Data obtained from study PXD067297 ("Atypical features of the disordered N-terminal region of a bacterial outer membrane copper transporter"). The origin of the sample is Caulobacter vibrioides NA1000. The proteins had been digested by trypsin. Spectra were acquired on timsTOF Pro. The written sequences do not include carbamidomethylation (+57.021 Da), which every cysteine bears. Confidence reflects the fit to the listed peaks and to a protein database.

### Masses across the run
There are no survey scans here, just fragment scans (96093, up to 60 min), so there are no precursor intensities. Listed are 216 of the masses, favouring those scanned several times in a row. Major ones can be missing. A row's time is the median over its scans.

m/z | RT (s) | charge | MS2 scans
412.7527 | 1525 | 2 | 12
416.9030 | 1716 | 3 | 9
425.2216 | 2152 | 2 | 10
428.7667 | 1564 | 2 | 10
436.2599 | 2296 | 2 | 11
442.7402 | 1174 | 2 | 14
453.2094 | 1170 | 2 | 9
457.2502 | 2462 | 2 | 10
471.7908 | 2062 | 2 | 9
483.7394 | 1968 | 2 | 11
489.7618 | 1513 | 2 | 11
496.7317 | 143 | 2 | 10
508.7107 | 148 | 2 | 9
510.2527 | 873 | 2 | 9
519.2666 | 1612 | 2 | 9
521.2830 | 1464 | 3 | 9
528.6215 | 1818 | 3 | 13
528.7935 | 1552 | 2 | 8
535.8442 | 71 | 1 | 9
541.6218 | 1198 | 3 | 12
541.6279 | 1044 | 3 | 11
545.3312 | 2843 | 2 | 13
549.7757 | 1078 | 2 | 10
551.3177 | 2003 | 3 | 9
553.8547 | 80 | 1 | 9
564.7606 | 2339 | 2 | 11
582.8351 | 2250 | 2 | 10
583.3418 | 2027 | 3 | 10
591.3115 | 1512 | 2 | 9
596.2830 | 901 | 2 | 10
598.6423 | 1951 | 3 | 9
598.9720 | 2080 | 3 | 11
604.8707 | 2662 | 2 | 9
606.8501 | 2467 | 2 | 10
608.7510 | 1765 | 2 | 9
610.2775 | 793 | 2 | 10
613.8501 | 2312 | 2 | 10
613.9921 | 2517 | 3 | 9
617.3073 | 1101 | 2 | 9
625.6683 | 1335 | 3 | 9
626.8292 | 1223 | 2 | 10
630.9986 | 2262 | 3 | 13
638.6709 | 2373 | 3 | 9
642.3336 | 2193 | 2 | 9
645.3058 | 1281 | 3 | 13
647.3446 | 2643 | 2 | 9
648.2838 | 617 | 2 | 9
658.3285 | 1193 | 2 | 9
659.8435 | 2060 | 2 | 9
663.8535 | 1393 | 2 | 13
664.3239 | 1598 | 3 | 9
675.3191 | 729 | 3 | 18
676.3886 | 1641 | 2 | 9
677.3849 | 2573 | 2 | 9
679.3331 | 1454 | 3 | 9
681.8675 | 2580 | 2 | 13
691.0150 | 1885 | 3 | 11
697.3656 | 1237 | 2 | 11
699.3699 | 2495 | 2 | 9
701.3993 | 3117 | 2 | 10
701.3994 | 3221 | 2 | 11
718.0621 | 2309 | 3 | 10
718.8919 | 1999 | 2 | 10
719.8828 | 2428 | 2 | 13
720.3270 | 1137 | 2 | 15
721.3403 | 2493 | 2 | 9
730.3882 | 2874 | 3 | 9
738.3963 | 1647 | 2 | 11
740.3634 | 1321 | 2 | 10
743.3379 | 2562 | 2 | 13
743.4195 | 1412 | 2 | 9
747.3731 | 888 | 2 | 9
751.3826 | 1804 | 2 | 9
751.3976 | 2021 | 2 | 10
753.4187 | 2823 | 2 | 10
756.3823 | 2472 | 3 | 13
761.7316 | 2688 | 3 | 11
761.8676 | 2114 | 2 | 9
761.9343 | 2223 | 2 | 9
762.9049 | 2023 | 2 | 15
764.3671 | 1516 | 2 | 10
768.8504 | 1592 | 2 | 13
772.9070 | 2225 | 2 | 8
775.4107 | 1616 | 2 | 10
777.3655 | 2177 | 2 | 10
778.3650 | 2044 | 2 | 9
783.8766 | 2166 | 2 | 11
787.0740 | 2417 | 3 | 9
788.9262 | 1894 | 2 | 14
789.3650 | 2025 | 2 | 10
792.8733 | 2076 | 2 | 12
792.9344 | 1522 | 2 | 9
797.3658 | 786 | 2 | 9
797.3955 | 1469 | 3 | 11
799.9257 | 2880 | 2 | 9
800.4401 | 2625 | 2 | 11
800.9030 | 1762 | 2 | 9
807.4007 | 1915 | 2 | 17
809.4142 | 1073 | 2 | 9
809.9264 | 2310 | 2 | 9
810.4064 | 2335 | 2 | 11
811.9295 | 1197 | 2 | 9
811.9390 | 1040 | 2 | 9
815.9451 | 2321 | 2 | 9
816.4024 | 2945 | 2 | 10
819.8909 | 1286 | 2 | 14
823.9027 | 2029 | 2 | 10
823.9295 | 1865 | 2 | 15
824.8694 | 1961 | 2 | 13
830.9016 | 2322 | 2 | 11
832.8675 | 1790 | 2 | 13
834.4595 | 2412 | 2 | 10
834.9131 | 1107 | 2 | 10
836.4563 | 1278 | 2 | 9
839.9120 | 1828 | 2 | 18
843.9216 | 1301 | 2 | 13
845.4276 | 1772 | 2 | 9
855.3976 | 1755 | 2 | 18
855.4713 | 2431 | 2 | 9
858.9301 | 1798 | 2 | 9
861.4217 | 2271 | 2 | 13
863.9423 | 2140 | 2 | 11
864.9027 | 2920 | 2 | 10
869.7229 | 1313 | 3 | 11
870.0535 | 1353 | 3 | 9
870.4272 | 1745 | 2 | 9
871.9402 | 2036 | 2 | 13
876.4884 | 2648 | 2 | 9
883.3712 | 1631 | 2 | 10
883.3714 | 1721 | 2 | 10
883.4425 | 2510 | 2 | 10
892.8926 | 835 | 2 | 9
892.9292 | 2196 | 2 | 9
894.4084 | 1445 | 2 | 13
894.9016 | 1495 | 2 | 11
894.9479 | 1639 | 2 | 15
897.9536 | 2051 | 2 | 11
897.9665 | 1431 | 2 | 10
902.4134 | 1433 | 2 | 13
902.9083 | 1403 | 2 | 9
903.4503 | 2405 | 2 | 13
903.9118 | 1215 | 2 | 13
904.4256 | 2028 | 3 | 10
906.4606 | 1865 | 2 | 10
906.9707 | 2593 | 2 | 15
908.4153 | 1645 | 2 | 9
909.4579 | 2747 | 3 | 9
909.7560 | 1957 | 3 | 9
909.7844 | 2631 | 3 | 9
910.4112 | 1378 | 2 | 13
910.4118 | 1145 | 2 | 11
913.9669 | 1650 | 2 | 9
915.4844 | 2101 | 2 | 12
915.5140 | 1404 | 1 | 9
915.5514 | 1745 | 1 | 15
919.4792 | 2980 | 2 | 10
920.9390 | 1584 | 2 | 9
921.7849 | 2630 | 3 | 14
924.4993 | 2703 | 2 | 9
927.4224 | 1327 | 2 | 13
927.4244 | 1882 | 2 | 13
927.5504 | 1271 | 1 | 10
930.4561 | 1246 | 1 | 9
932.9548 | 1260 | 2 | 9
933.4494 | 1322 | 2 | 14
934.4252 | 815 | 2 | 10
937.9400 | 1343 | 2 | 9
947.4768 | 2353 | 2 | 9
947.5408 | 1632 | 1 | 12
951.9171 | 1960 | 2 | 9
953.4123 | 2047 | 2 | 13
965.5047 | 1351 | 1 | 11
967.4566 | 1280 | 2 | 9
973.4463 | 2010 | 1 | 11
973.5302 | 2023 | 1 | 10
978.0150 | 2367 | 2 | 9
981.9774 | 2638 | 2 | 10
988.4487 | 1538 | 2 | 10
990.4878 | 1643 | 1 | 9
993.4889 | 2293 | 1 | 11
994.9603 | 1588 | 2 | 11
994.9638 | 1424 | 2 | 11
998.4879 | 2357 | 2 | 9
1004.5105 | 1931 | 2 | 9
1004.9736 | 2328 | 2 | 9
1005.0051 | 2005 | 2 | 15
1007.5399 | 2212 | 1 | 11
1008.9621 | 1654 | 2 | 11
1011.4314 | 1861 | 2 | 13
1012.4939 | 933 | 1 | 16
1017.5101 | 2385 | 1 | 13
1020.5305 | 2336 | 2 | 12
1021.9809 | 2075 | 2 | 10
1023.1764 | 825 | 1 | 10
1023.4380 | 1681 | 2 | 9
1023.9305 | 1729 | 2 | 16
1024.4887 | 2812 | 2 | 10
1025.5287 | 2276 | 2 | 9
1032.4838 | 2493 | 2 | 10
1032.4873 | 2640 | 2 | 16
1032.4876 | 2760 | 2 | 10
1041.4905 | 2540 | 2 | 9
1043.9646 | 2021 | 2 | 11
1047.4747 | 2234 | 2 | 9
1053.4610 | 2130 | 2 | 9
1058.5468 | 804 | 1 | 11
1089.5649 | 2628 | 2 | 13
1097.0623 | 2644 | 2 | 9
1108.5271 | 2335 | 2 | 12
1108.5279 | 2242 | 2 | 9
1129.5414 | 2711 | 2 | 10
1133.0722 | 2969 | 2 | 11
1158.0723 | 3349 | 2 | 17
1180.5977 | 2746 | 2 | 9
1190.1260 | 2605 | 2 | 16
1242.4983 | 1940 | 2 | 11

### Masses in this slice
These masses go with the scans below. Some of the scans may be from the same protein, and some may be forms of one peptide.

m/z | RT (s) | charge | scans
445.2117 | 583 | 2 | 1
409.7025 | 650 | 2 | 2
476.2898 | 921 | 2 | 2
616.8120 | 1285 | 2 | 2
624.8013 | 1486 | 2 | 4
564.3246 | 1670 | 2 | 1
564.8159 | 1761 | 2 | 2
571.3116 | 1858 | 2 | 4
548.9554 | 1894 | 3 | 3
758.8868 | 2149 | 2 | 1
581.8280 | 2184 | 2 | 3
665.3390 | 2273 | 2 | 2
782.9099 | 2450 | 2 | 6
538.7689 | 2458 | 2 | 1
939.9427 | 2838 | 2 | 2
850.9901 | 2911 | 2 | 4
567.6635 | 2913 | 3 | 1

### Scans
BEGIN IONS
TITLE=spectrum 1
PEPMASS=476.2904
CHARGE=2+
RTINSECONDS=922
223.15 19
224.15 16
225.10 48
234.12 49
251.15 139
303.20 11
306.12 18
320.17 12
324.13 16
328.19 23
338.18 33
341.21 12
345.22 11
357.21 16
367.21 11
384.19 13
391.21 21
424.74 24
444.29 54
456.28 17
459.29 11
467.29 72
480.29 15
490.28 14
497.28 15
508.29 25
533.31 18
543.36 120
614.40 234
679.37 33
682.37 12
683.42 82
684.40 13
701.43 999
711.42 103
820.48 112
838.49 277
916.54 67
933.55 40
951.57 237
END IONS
Call: LHSAVVVAR, secure, 99%
Explained peaks:
- a2, 223.15
- int(HS), 225.10
- b2, 251.15
- b3-H2O, 320.17
- y3-NH3, 328.19
- b3, 338.18
- int(SAVV), 357.21
- b4-H2O, 391.21
- y4, 444.29
- prec-H2O 2+, 467.29
- a5, 480.29
- b5-H2O, 490.28
- b5, 508.29
- y5, 543.36
- y6, 614.40
- y7-H2O, 683.42
- y7-NH3, 684.40
- y7, 701.43
- y8-H2O, 820.48
- y8, 838.49
- prec, 951.57

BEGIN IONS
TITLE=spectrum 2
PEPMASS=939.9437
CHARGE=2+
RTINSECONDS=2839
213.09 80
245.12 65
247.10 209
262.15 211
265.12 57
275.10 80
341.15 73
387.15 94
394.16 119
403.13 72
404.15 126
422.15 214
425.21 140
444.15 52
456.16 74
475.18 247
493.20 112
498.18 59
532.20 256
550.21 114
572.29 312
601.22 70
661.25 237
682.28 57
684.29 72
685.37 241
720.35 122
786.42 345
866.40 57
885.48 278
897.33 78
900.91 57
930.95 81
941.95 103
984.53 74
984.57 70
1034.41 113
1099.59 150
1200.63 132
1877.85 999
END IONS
Call: EYEAGETDVVTLFYSR, secure, 99%
Explained peaks:
- y2-NH3, 245.12
- y2, 262.15
- a2, 265.12
- b2-H2O, 275.10
- a3, 394.16
- b3-H2O, 404.15
- b3, 422.15
- y3, 425.21
- b4-H2O, 475.18
- b4, 493.20
- b5-H2O, 532.20
- b5, 550.21
- y4, 572.29
- b6-H2O, 661.25
- y5, 685.37
- y13-H2O 2+, 720.35
- y6, 786.42
- y15-H2O 2+, 866.40
- y7, 885.48
- prec-H2O 2+, 930.95
- y8, 984.57
- y9, 1099.59
- y10, 1200.63

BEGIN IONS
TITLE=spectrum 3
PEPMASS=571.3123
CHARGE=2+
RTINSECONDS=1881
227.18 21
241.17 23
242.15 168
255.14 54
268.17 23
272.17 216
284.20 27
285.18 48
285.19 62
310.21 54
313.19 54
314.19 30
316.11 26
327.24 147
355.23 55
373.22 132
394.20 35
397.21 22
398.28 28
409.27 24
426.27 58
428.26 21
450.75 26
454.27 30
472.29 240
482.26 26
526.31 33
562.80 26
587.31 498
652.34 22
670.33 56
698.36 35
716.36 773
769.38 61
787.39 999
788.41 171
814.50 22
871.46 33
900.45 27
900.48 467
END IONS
Call: AGLLAEDVTPR, secure, 99%
Explained peaks:
- int(LL), 227.18
- b3, 242.15
- y2-NH3, 255.14
- y2, 272.17
- int(GLL), 284.20
- a4, 327.24
- b4, 355.23
- y3, 373.22
- y7 2+, 394.20
- a5, 398.28
- b5, 426.27
- y8 2+, 450.75
- y4-H2O, 454.27
- y4, 472.29
- prec-NH3 2+, 562.80
- y5, 587.31
- b7-H2O, 652.34
- b7, 670.33
- y6, 716.36
- y7-H2O, 769.38
- y7, 787.39
- y8, 900.48

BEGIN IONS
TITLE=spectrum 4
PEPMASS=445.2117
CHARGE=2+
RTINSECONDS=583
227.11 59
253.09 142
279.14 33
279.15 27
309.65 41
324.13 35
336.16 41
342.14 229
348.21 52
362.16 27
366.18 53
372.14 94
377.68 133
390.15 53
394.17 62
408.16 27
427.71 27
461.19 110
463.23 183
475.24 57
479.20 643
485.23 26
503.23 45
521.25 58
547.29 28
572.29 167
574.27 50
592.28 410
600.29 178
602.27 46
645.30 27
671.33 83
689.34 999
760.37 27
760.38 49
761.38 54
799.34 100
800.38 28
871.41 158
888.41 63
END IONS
Call: EAPLHDHA, secure, 99%
Explained peaks:
- y2, 227.11
- int(HD), 253.09
- y3-H2O, 324.13
- y6-H2O 2+, 336.16
- y3, 342.14
- int(LHD), 366.18
- int(HDH), 390.15
- y4-H2O, 461.19
- int(PLHD), 463.23
- y4, 479.20
- int(LHDH), 503.23
- y5-H2O, 574.27
- y5, 592.28
- int(PLHDH), 600.29
- b6-H2O, 645.30
- y6-H2O, 671.33
- y6, 689.34
- y7, 760.37

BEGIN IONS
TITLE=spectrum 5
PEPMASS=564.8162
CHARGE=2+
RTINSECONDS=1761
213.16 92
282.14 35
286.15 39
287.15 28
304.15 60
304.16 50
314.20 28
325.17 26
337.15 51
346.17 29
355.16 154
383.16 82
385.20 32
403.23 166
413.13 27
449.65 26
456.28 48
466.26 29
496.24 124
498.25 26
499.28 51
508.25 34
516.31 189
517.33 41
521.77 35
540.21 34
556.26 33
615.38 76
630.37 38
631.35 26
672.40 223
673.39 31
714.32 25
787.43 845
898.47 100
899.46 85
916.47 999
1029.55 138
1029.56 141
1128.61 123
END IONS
Call: VLEN(deam)GVLVER, secure, 99%
Explained peaks:
- b2, 213.16
- y2-H2O, 286.15
- y2, 304.16
- a3, 314.20
- y3, 403.23
- b5-H2O, 496.24
- y4-NH3, 499.28
- y4, 516.31
- y5, 615.38
- y6, 672.40
- y7, 787.43
- y8-H2O, 898.47
- y8-NH3, 899.46
- y8, 916.47
- y9, 1029.56

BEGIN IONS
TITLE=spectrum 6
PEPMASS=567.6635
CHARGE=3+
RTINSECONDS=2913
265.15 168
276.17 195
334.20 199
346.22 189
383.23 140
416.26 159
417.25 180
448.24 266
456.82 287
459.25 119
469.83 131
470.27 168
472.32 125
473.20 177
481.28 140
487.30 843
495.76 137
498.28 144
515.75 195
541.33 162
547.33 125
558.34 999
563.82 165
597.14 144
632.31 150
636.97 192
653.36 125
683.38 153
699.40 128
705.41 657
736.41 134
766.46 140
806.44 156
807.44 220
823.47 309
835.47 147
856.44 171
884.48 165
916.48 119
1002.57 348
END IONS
Call: LVSASGLAPVTFAAAVAR, probable, 90%
Explained peaks:
- y4, 416.26
- y5-NH3, 470.27
- y5, 487.30
- y6, 558.34
- b8, 699.40
- y7, 705.41
- y16-NH3 2+, 736.41
- y8, 806.44
- y10, 1002.57

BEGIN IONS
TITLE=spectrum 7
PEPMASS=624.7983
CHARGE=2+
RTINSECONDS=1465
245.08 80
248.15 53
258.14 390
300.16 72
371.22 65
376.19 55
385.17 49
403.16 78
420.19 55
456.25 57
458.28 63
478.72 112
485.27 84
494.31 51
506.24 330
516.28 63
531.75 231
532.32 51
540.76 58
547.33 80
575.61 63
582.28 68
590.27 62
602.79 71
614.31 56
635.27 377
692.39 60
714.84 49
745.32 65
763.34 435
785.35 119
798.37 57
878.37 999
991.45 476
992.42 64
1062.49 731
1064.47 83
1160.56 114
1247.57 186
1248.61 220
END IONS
Call: SVALDQEMAER, secure, 99%
Explained peaks:
- b3, 258.14
- int(ALD), 300.16
- b4, 371.22
- y4, 506.24
- y9 2+, 531.75
- b6, 614.31
- y5, 635.27
- y6-H2O, 745.32
- y6, 763.34
- y7, 878.37
- y8, 991.45
- y9, 1062.49

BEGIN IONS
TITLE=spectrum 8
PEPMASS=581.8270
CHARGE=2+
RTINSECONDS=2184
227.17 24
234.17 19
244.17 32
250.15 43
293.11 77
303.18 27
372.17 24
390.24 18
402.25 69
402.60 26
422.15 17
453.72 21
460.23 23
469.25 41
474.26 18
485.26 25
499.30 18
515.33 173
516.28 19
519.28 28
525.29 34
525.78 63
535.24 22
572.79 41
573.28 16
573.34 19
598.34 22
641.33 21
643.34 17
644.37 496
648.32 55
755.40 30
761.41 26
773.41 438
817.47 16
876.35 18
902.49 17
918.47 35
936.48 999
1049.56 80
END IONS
Call: IIYEELVAGR, secure, 99%
Explained peaks:
- int(YE), 293.11
- y3, 303.18
- b3, 390.24
- y4, 402.25
- y8-NH3 2+, 460.23
- y5, 515.33
- y9-H2O 2+, 516.28
- b4, 519.28
- y9 2+, 525.29
- int(IYEE), 535.24
- y6, 644.37
- b5, 648.32
- y7-H2O, 755.40
- b6, 761.41
- y7, 773.41
- y8-H2O, 918.47
- y8, 936.48
- y9, 1049.56

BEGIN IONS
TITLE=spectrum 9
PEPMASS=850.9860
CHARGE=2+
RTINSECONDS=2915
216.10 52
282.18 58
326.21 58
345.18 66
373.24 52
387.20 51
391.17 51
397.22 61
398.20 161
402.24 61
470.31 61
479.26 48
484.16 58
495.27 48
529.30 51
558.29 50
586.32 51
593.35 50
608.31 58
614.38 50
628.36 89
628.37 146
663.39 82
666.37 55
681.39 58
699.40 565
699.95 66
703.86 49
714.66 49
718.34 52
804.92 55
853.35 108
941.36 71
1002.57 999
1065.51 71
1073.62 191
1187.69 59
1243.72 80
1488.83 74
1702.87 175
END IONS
Call: LVSASGLAPVTFAAAVAR, uncertain, 60% or something else, uncertain, 40%
Explained peaks:
- int(ASG), 216.10
- b3-H2O, 282.18
- int(VSAS), 345.18
- b7, 628.37
- b8-H2O, 681.39
- b8, 699.40
- y10, 1002.57
- y11, 1073.62
- y13, 1243.72
- y16, 1488.83

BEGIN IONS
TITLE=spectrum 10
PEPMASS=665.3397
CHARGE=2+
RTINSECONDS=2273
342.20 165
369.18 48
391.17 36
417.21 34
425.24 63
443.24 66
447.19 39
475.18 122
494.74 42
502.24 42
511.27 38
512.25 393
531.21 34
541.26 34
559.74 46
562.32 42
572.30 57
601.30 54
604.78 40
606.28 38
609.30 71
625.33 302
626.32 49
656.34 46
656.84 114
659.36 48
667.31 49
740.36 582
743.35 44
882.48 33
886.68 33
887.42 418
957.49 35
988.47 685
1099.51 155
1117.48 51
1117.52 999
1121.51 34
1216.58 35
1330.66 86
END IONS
Call: IVETFDLSSYR, secure, 99%
Explained peaks:
- b3, 342.20
- b4-H2O, 425.24
- b4, 443.24
- y8 2+, 494.74
- y4, 512.25
- b5-H2O, 572.30
- y5, 625.33
- prec-H2O 2+, 656.34
- y6, 740.36
- y7, 887.42
- y8, 988.47
- y9-H2O, 1099.51
- y9, 1117.52
- y10, 1216.58

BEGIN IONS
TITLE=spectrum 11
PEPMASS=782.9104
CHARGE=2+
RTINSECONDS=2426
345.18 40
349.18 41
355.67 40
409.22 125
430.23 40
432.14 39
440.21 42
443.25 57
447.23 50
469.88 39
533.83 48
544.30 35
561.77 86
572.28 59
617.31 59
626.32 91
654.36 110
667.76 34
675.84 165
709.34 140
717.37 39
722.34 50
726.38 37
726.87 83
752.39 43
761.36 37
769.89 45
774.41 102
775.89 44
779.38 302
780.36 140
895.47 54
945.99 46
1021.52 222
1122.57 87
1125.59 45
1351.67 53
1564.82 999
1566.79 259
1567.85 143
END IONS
Call: LTVETQIAHYFSR, secure, 99%
Explained peaks:
- y3, 409.22
- b4, 443.25
- y7 2+, 447.23
- b5, 544.30
- y4, 572.28
- y10-H2O 2+, 617.31
- y10 2+, 626.32
- b6-H2O, 654.36
- y11 2+, 675.84
- y5, 709.34
- y12-H2O 2+, 717.37
- y12 2+, 726.38
- prec-NH3 2+, 774.41
- y6, 780.36
- y8, 1021.52
- y9, 1122.57
- prec, 1564.82

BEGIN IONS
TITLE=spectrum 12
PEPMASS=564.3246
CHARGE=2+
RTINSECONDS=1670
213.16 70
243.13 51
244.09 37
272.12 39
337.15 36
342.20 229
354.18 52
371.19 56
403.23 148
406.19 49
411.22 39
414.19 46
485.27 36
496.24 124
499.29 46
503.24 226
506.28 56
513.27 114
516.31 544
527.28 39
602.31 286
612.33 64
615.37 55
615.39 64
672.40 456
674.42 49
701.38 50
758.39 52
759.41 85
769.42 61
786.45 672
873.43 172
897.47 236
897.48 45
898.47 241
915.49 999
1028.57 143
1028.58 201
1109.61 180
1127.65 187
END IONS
Compared with scan 5, the neutral mass is about 0.98 Da lighter. The peaks in common include that scan's b2, y3, y4, y5 and y6. Moved by the same mass: that scan's y7 to 786.45, y8 to 915.49, y9 to 1028.57.
Call: VLENGVLVER, secure, 99%
Explained peaks:
- b2, 213.16
- int(LE), 243.13
- int(EN), 244.09
- b3, 342.20
- y3, 403.23
- a5, 485.27
- b5-NH3, 496.24
- y4-NH3, 499.29
- y9-NH3 2+, 506.28
- b5, 513.27
- y4, 516.31
- b6, 612.33
- y5, 615.39
- y6, 672.40
- y7-NH3, 769.42
- y7, 786.45
- y8-H2O, 897.48
- y8-NH3, 898.47
- y8, 915.49
- y9, 1028.57
- prec, 1127.65
Likely interfering peptide: AALDGVVPACR (2+), giving b4 371.19, y3 406.19, y4 503.24, b6 527.28, y5 602.31, y6 701.38, y7 758.39, y8 873.43

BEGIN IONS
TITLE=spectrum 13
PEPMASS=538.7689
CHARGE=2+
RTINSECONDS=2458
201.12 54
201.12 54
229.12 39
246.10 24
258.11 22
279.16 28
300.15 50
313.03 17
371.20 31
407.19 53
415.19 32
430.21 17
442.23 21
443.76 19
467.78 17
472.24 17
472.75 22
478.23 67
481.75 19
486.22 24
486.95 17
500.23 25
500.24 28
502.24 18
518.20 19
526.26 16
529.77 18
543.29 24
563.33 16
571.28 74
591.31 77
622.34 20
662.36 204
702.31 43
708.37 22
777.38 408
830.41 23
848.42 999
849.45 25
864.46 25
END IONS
Call: DIADALAEMK, secure, 99%
Explained peaks:
- a2, 201.12
- b2, 229.12
- int(ADA), 258.11
- b3, 300.15
- y3, 407.19
- b4, 415.19
- y4, 478.23
- b5, 486.22
- prec-H2O 2+, 529.77
- y5, 591.31
- y6, 662.36
- y7, 777.38
- y8-H2O, 830.41
- y8, 848.42

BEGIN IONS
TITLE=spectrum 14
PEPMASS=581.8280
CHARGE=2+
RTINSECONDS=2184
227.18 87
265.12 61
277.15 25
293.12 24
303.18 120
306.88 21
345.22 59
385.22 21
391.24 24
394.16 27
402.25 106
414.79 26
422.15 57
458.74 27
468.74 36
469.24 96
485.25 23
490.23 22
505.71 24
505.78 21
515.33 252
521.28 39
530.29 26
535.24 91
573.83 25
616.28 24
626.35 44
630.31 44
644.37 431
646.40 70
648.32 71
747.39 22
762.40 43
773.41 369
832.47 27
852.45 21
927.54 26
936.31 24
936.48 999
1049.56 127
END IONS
The same precursor as scan 8 and at about the same time. Shared peaks include that scan's b5, y3, y4, y5, y6, y7, y8 and y9.
Call: IIYEELVAGR, secure, 99%
Explained peaks:
- b2, 227.18
- int(IY), 277.15
- y3, 303.18
- y4-NH3, 385.22
- y4, 402.25
- y8 2+, 468.74
- y5, 515.33
- int(IYEE), 535.24
- b5-H2O, 630.31
- y6, 644.37
- b5, 648.32
- y7, 773.41
- y8, 936.48
- y9, 1049.56

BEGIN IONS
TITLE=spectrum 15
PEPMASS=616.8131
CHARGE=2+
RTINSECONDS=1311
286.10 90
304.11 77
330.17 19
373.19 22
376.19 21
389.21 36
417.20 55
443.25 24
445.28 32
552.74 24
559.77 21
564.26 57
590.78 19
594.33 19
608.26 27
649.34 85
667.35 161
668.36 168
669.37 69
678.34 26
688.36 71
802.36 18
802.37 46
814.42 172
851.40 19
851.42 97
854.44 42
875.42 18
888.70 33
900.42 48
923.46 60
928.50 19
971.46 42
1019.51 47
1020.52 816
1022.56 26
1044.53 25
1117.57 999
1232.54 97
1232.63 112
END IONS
Call: STDLFPQAHSK at M+2, favoured, 65% or something else, outside chance, 35%
Explained peaks:
- b3-H2O, 286.10
- b3, 304.11
- b4, 417.20
- b5, 564.26
- y6-H2O, 649.34
- y6, 667.35
- y6 iso1, 668.36
- y7, 814.42

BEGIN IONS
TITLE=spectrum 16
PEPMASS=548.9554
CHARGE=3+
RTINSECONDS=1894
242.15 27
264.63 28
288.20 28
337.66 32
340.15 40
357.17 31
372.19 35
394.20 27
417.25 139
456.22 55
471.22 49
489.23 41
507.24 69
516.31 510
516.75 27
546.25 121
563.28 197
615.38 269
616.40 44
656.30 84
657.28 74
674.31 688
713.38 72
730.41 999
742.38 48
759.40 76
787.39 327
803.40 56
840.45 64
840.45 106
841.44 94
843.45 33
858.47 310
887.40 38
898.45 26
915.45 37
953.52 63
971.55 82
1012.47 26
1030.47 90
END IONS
Call: KGDTSGQLQDVVELR, secure, 99%
Explained peaks:
- int(QL), 242.15
- b6-H2O 2+, 264.63
- y2, 288.20
- b7 2+, 337.66
- b8 2+, 394.20
- y3, 417.25
- b5-H2O, 471.22
- b5, 489.23
- y4, 516.31
- b6, 546.25
- y5, 615.38
- b7-H2O, 656.30
- b7-NH3, 657.28
- b7, 674.31
- y6-NH3, 713.38
- y6, 730.41
- a8, 759.40
- b8, 787.39
- y7-H2O, 840.45
- y7-NH3, 841.44
- y7, 858.47
- b9, 915.45
- y8, 971.55
- b10-H2O, 1012.47
- b10, 1030.47

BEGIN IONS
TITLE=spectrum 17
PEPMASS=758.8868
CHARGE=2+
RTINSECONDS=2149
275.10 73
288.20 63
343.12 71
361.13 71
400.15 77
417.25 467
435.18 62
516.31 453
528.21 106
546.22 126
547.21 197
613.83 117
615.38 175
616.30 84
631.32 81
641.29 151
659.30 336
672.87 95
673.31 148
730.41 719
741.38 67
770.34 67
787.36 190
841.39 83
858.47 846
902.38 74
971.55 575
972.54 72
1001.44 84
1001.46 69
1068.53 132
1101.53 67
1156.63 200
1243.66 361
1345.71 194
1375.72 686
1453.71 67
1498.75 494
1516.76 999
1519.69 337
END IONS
Compared with scan 16, this peptide measures about 128.09 Da lighter. Recurring here: that scan's y2, y3, y4, y5, y6, y7 and y8. Moved by the same mass: scan 16's b7 to 546.22 (b6 here), b8 to 659.30 (b7 here), b9 to 787.36 (b8 here), b10 to 902.38 (b9 here).
Call: GDTSGQLQDVVELR, secure, 99%
Explained peaks:
- y2, 288.20
- b4-H2O, 343.12
- b4, 361.13
- b5-H2O, 400.15
- y3, 417.25
- y4, 516.31
- b6-H2O, 528.21
- b6, 546.22
- y11-NH3 2+, 613.83
- y5, 615.38
- b7-H2O, 641.29
- b7, 659.30
- y12 2+, 672.87
- y6, 730.41
- b8-NH3, 770.34
- b8, 787.36
- y7, 858.47
- b9, 902.38
- y8, 971.55
- b10, 1001.46
- y10, 1156.63
- y11, 1243.66
- prec, 1516.76

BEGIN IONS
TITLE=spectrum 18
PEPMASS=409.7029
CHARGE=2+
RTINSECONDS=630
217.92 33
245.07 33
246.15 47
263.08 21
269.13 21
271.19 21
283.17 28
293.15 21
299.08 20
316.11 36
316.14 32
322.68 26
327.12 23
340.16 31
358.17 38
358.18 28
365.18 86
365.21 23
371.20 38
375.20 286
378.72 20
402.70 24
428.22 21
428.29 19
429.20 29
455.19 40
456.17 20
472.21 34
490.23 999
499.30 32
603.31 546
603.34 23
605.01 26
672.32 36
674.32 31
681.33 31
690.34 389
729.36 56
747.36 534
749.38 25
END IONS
Call: AGSLDEAR, secure, 99%
Explained peaks:
- int(DE), 245.07
- y2, 246.15
- y5-H2O 2+, 293.15
- int(DEA), 316.11
- y3-NH3, 358.17
- y7-H2O 2+, 365.18
- y3, 375.20
- int(LDEA), 429.20
- y4-H2O, 472.21
- y4, 490.23
- y5, 603.31
- y6-H2O, 672.32
- y6, 690.34
- y7-H2O, 729.36
- y7, 747.36

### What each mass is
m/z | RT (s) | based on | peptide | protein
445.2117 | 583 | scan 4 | EAPLHDHA | hisI
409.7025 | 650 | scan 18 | AGSLDEAR | CC_0002
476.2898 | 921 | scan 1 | LHSAVVVAR | CC_0002
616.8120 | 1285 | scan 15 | STDLFPQAHSK at M+2 (uncertain) | hisI, if the peptide is right
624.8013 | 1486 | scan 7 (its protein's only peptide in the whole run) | SVALDQEMAER | sigU (rests on one peptide)
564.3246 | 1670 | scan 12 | VLENGVLVER | hisI
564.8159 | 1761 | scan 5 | VLEN(deam)GVLVER | hisI
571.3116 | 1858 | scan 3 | AGLLAEDVTPR | CC_0002
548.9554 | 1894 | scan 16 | KGDTSGQLQDVVELR | hisI
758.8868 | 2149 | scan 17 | GDTSGQLQDVVELR | hisI
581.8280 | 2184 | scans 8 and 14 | IIYEELVAGR | Aspartate racemase (A0A0H3CBG5)
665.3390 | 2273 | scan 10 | IVETFDLSSYR | atpG
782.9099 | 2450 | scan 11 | LTVETQIAHYFSR | hisI
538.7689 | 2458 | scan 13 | DIADALAEMK | CC_0002
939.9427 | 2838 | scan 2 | EYEAGETDVVTLFYSR | atpG
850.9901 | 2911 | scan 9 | LVSASGLAPVTFAAAVAR (uncertain) | ThiJ/PfpI family (A0A0H3C9E3), if the peptide is right
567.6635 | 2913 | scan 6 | LVSASGLAPVTFAAAVAR | ThiJ/PfpI family (A0A0H3C9E3)

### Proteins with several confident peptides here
- Scans 1, 3, 13 and 18: 4 peptides of Nucleoside triphosphate pyrophosphatase (CC_0002, Q9AC58). These scans cover residues 40-60, 89-96 and 109-117 of its 199 residues.
- Scans 2 and 10: 2 peptides of ATP synthase gamma chain (atpG, B8H5I1). These scans cover residues 136-146 and 163-178 of its 291 residues.
- Scans 4, 5, 11, 12, 16 and 17: 5 peptides of Phosphoribosyl-AMP cyclohydrolase (hisI, B8GZS0). These scans cover residues 56-68, 76-90 and 122-139 of its 139 residues. Scan 15 may belong here too.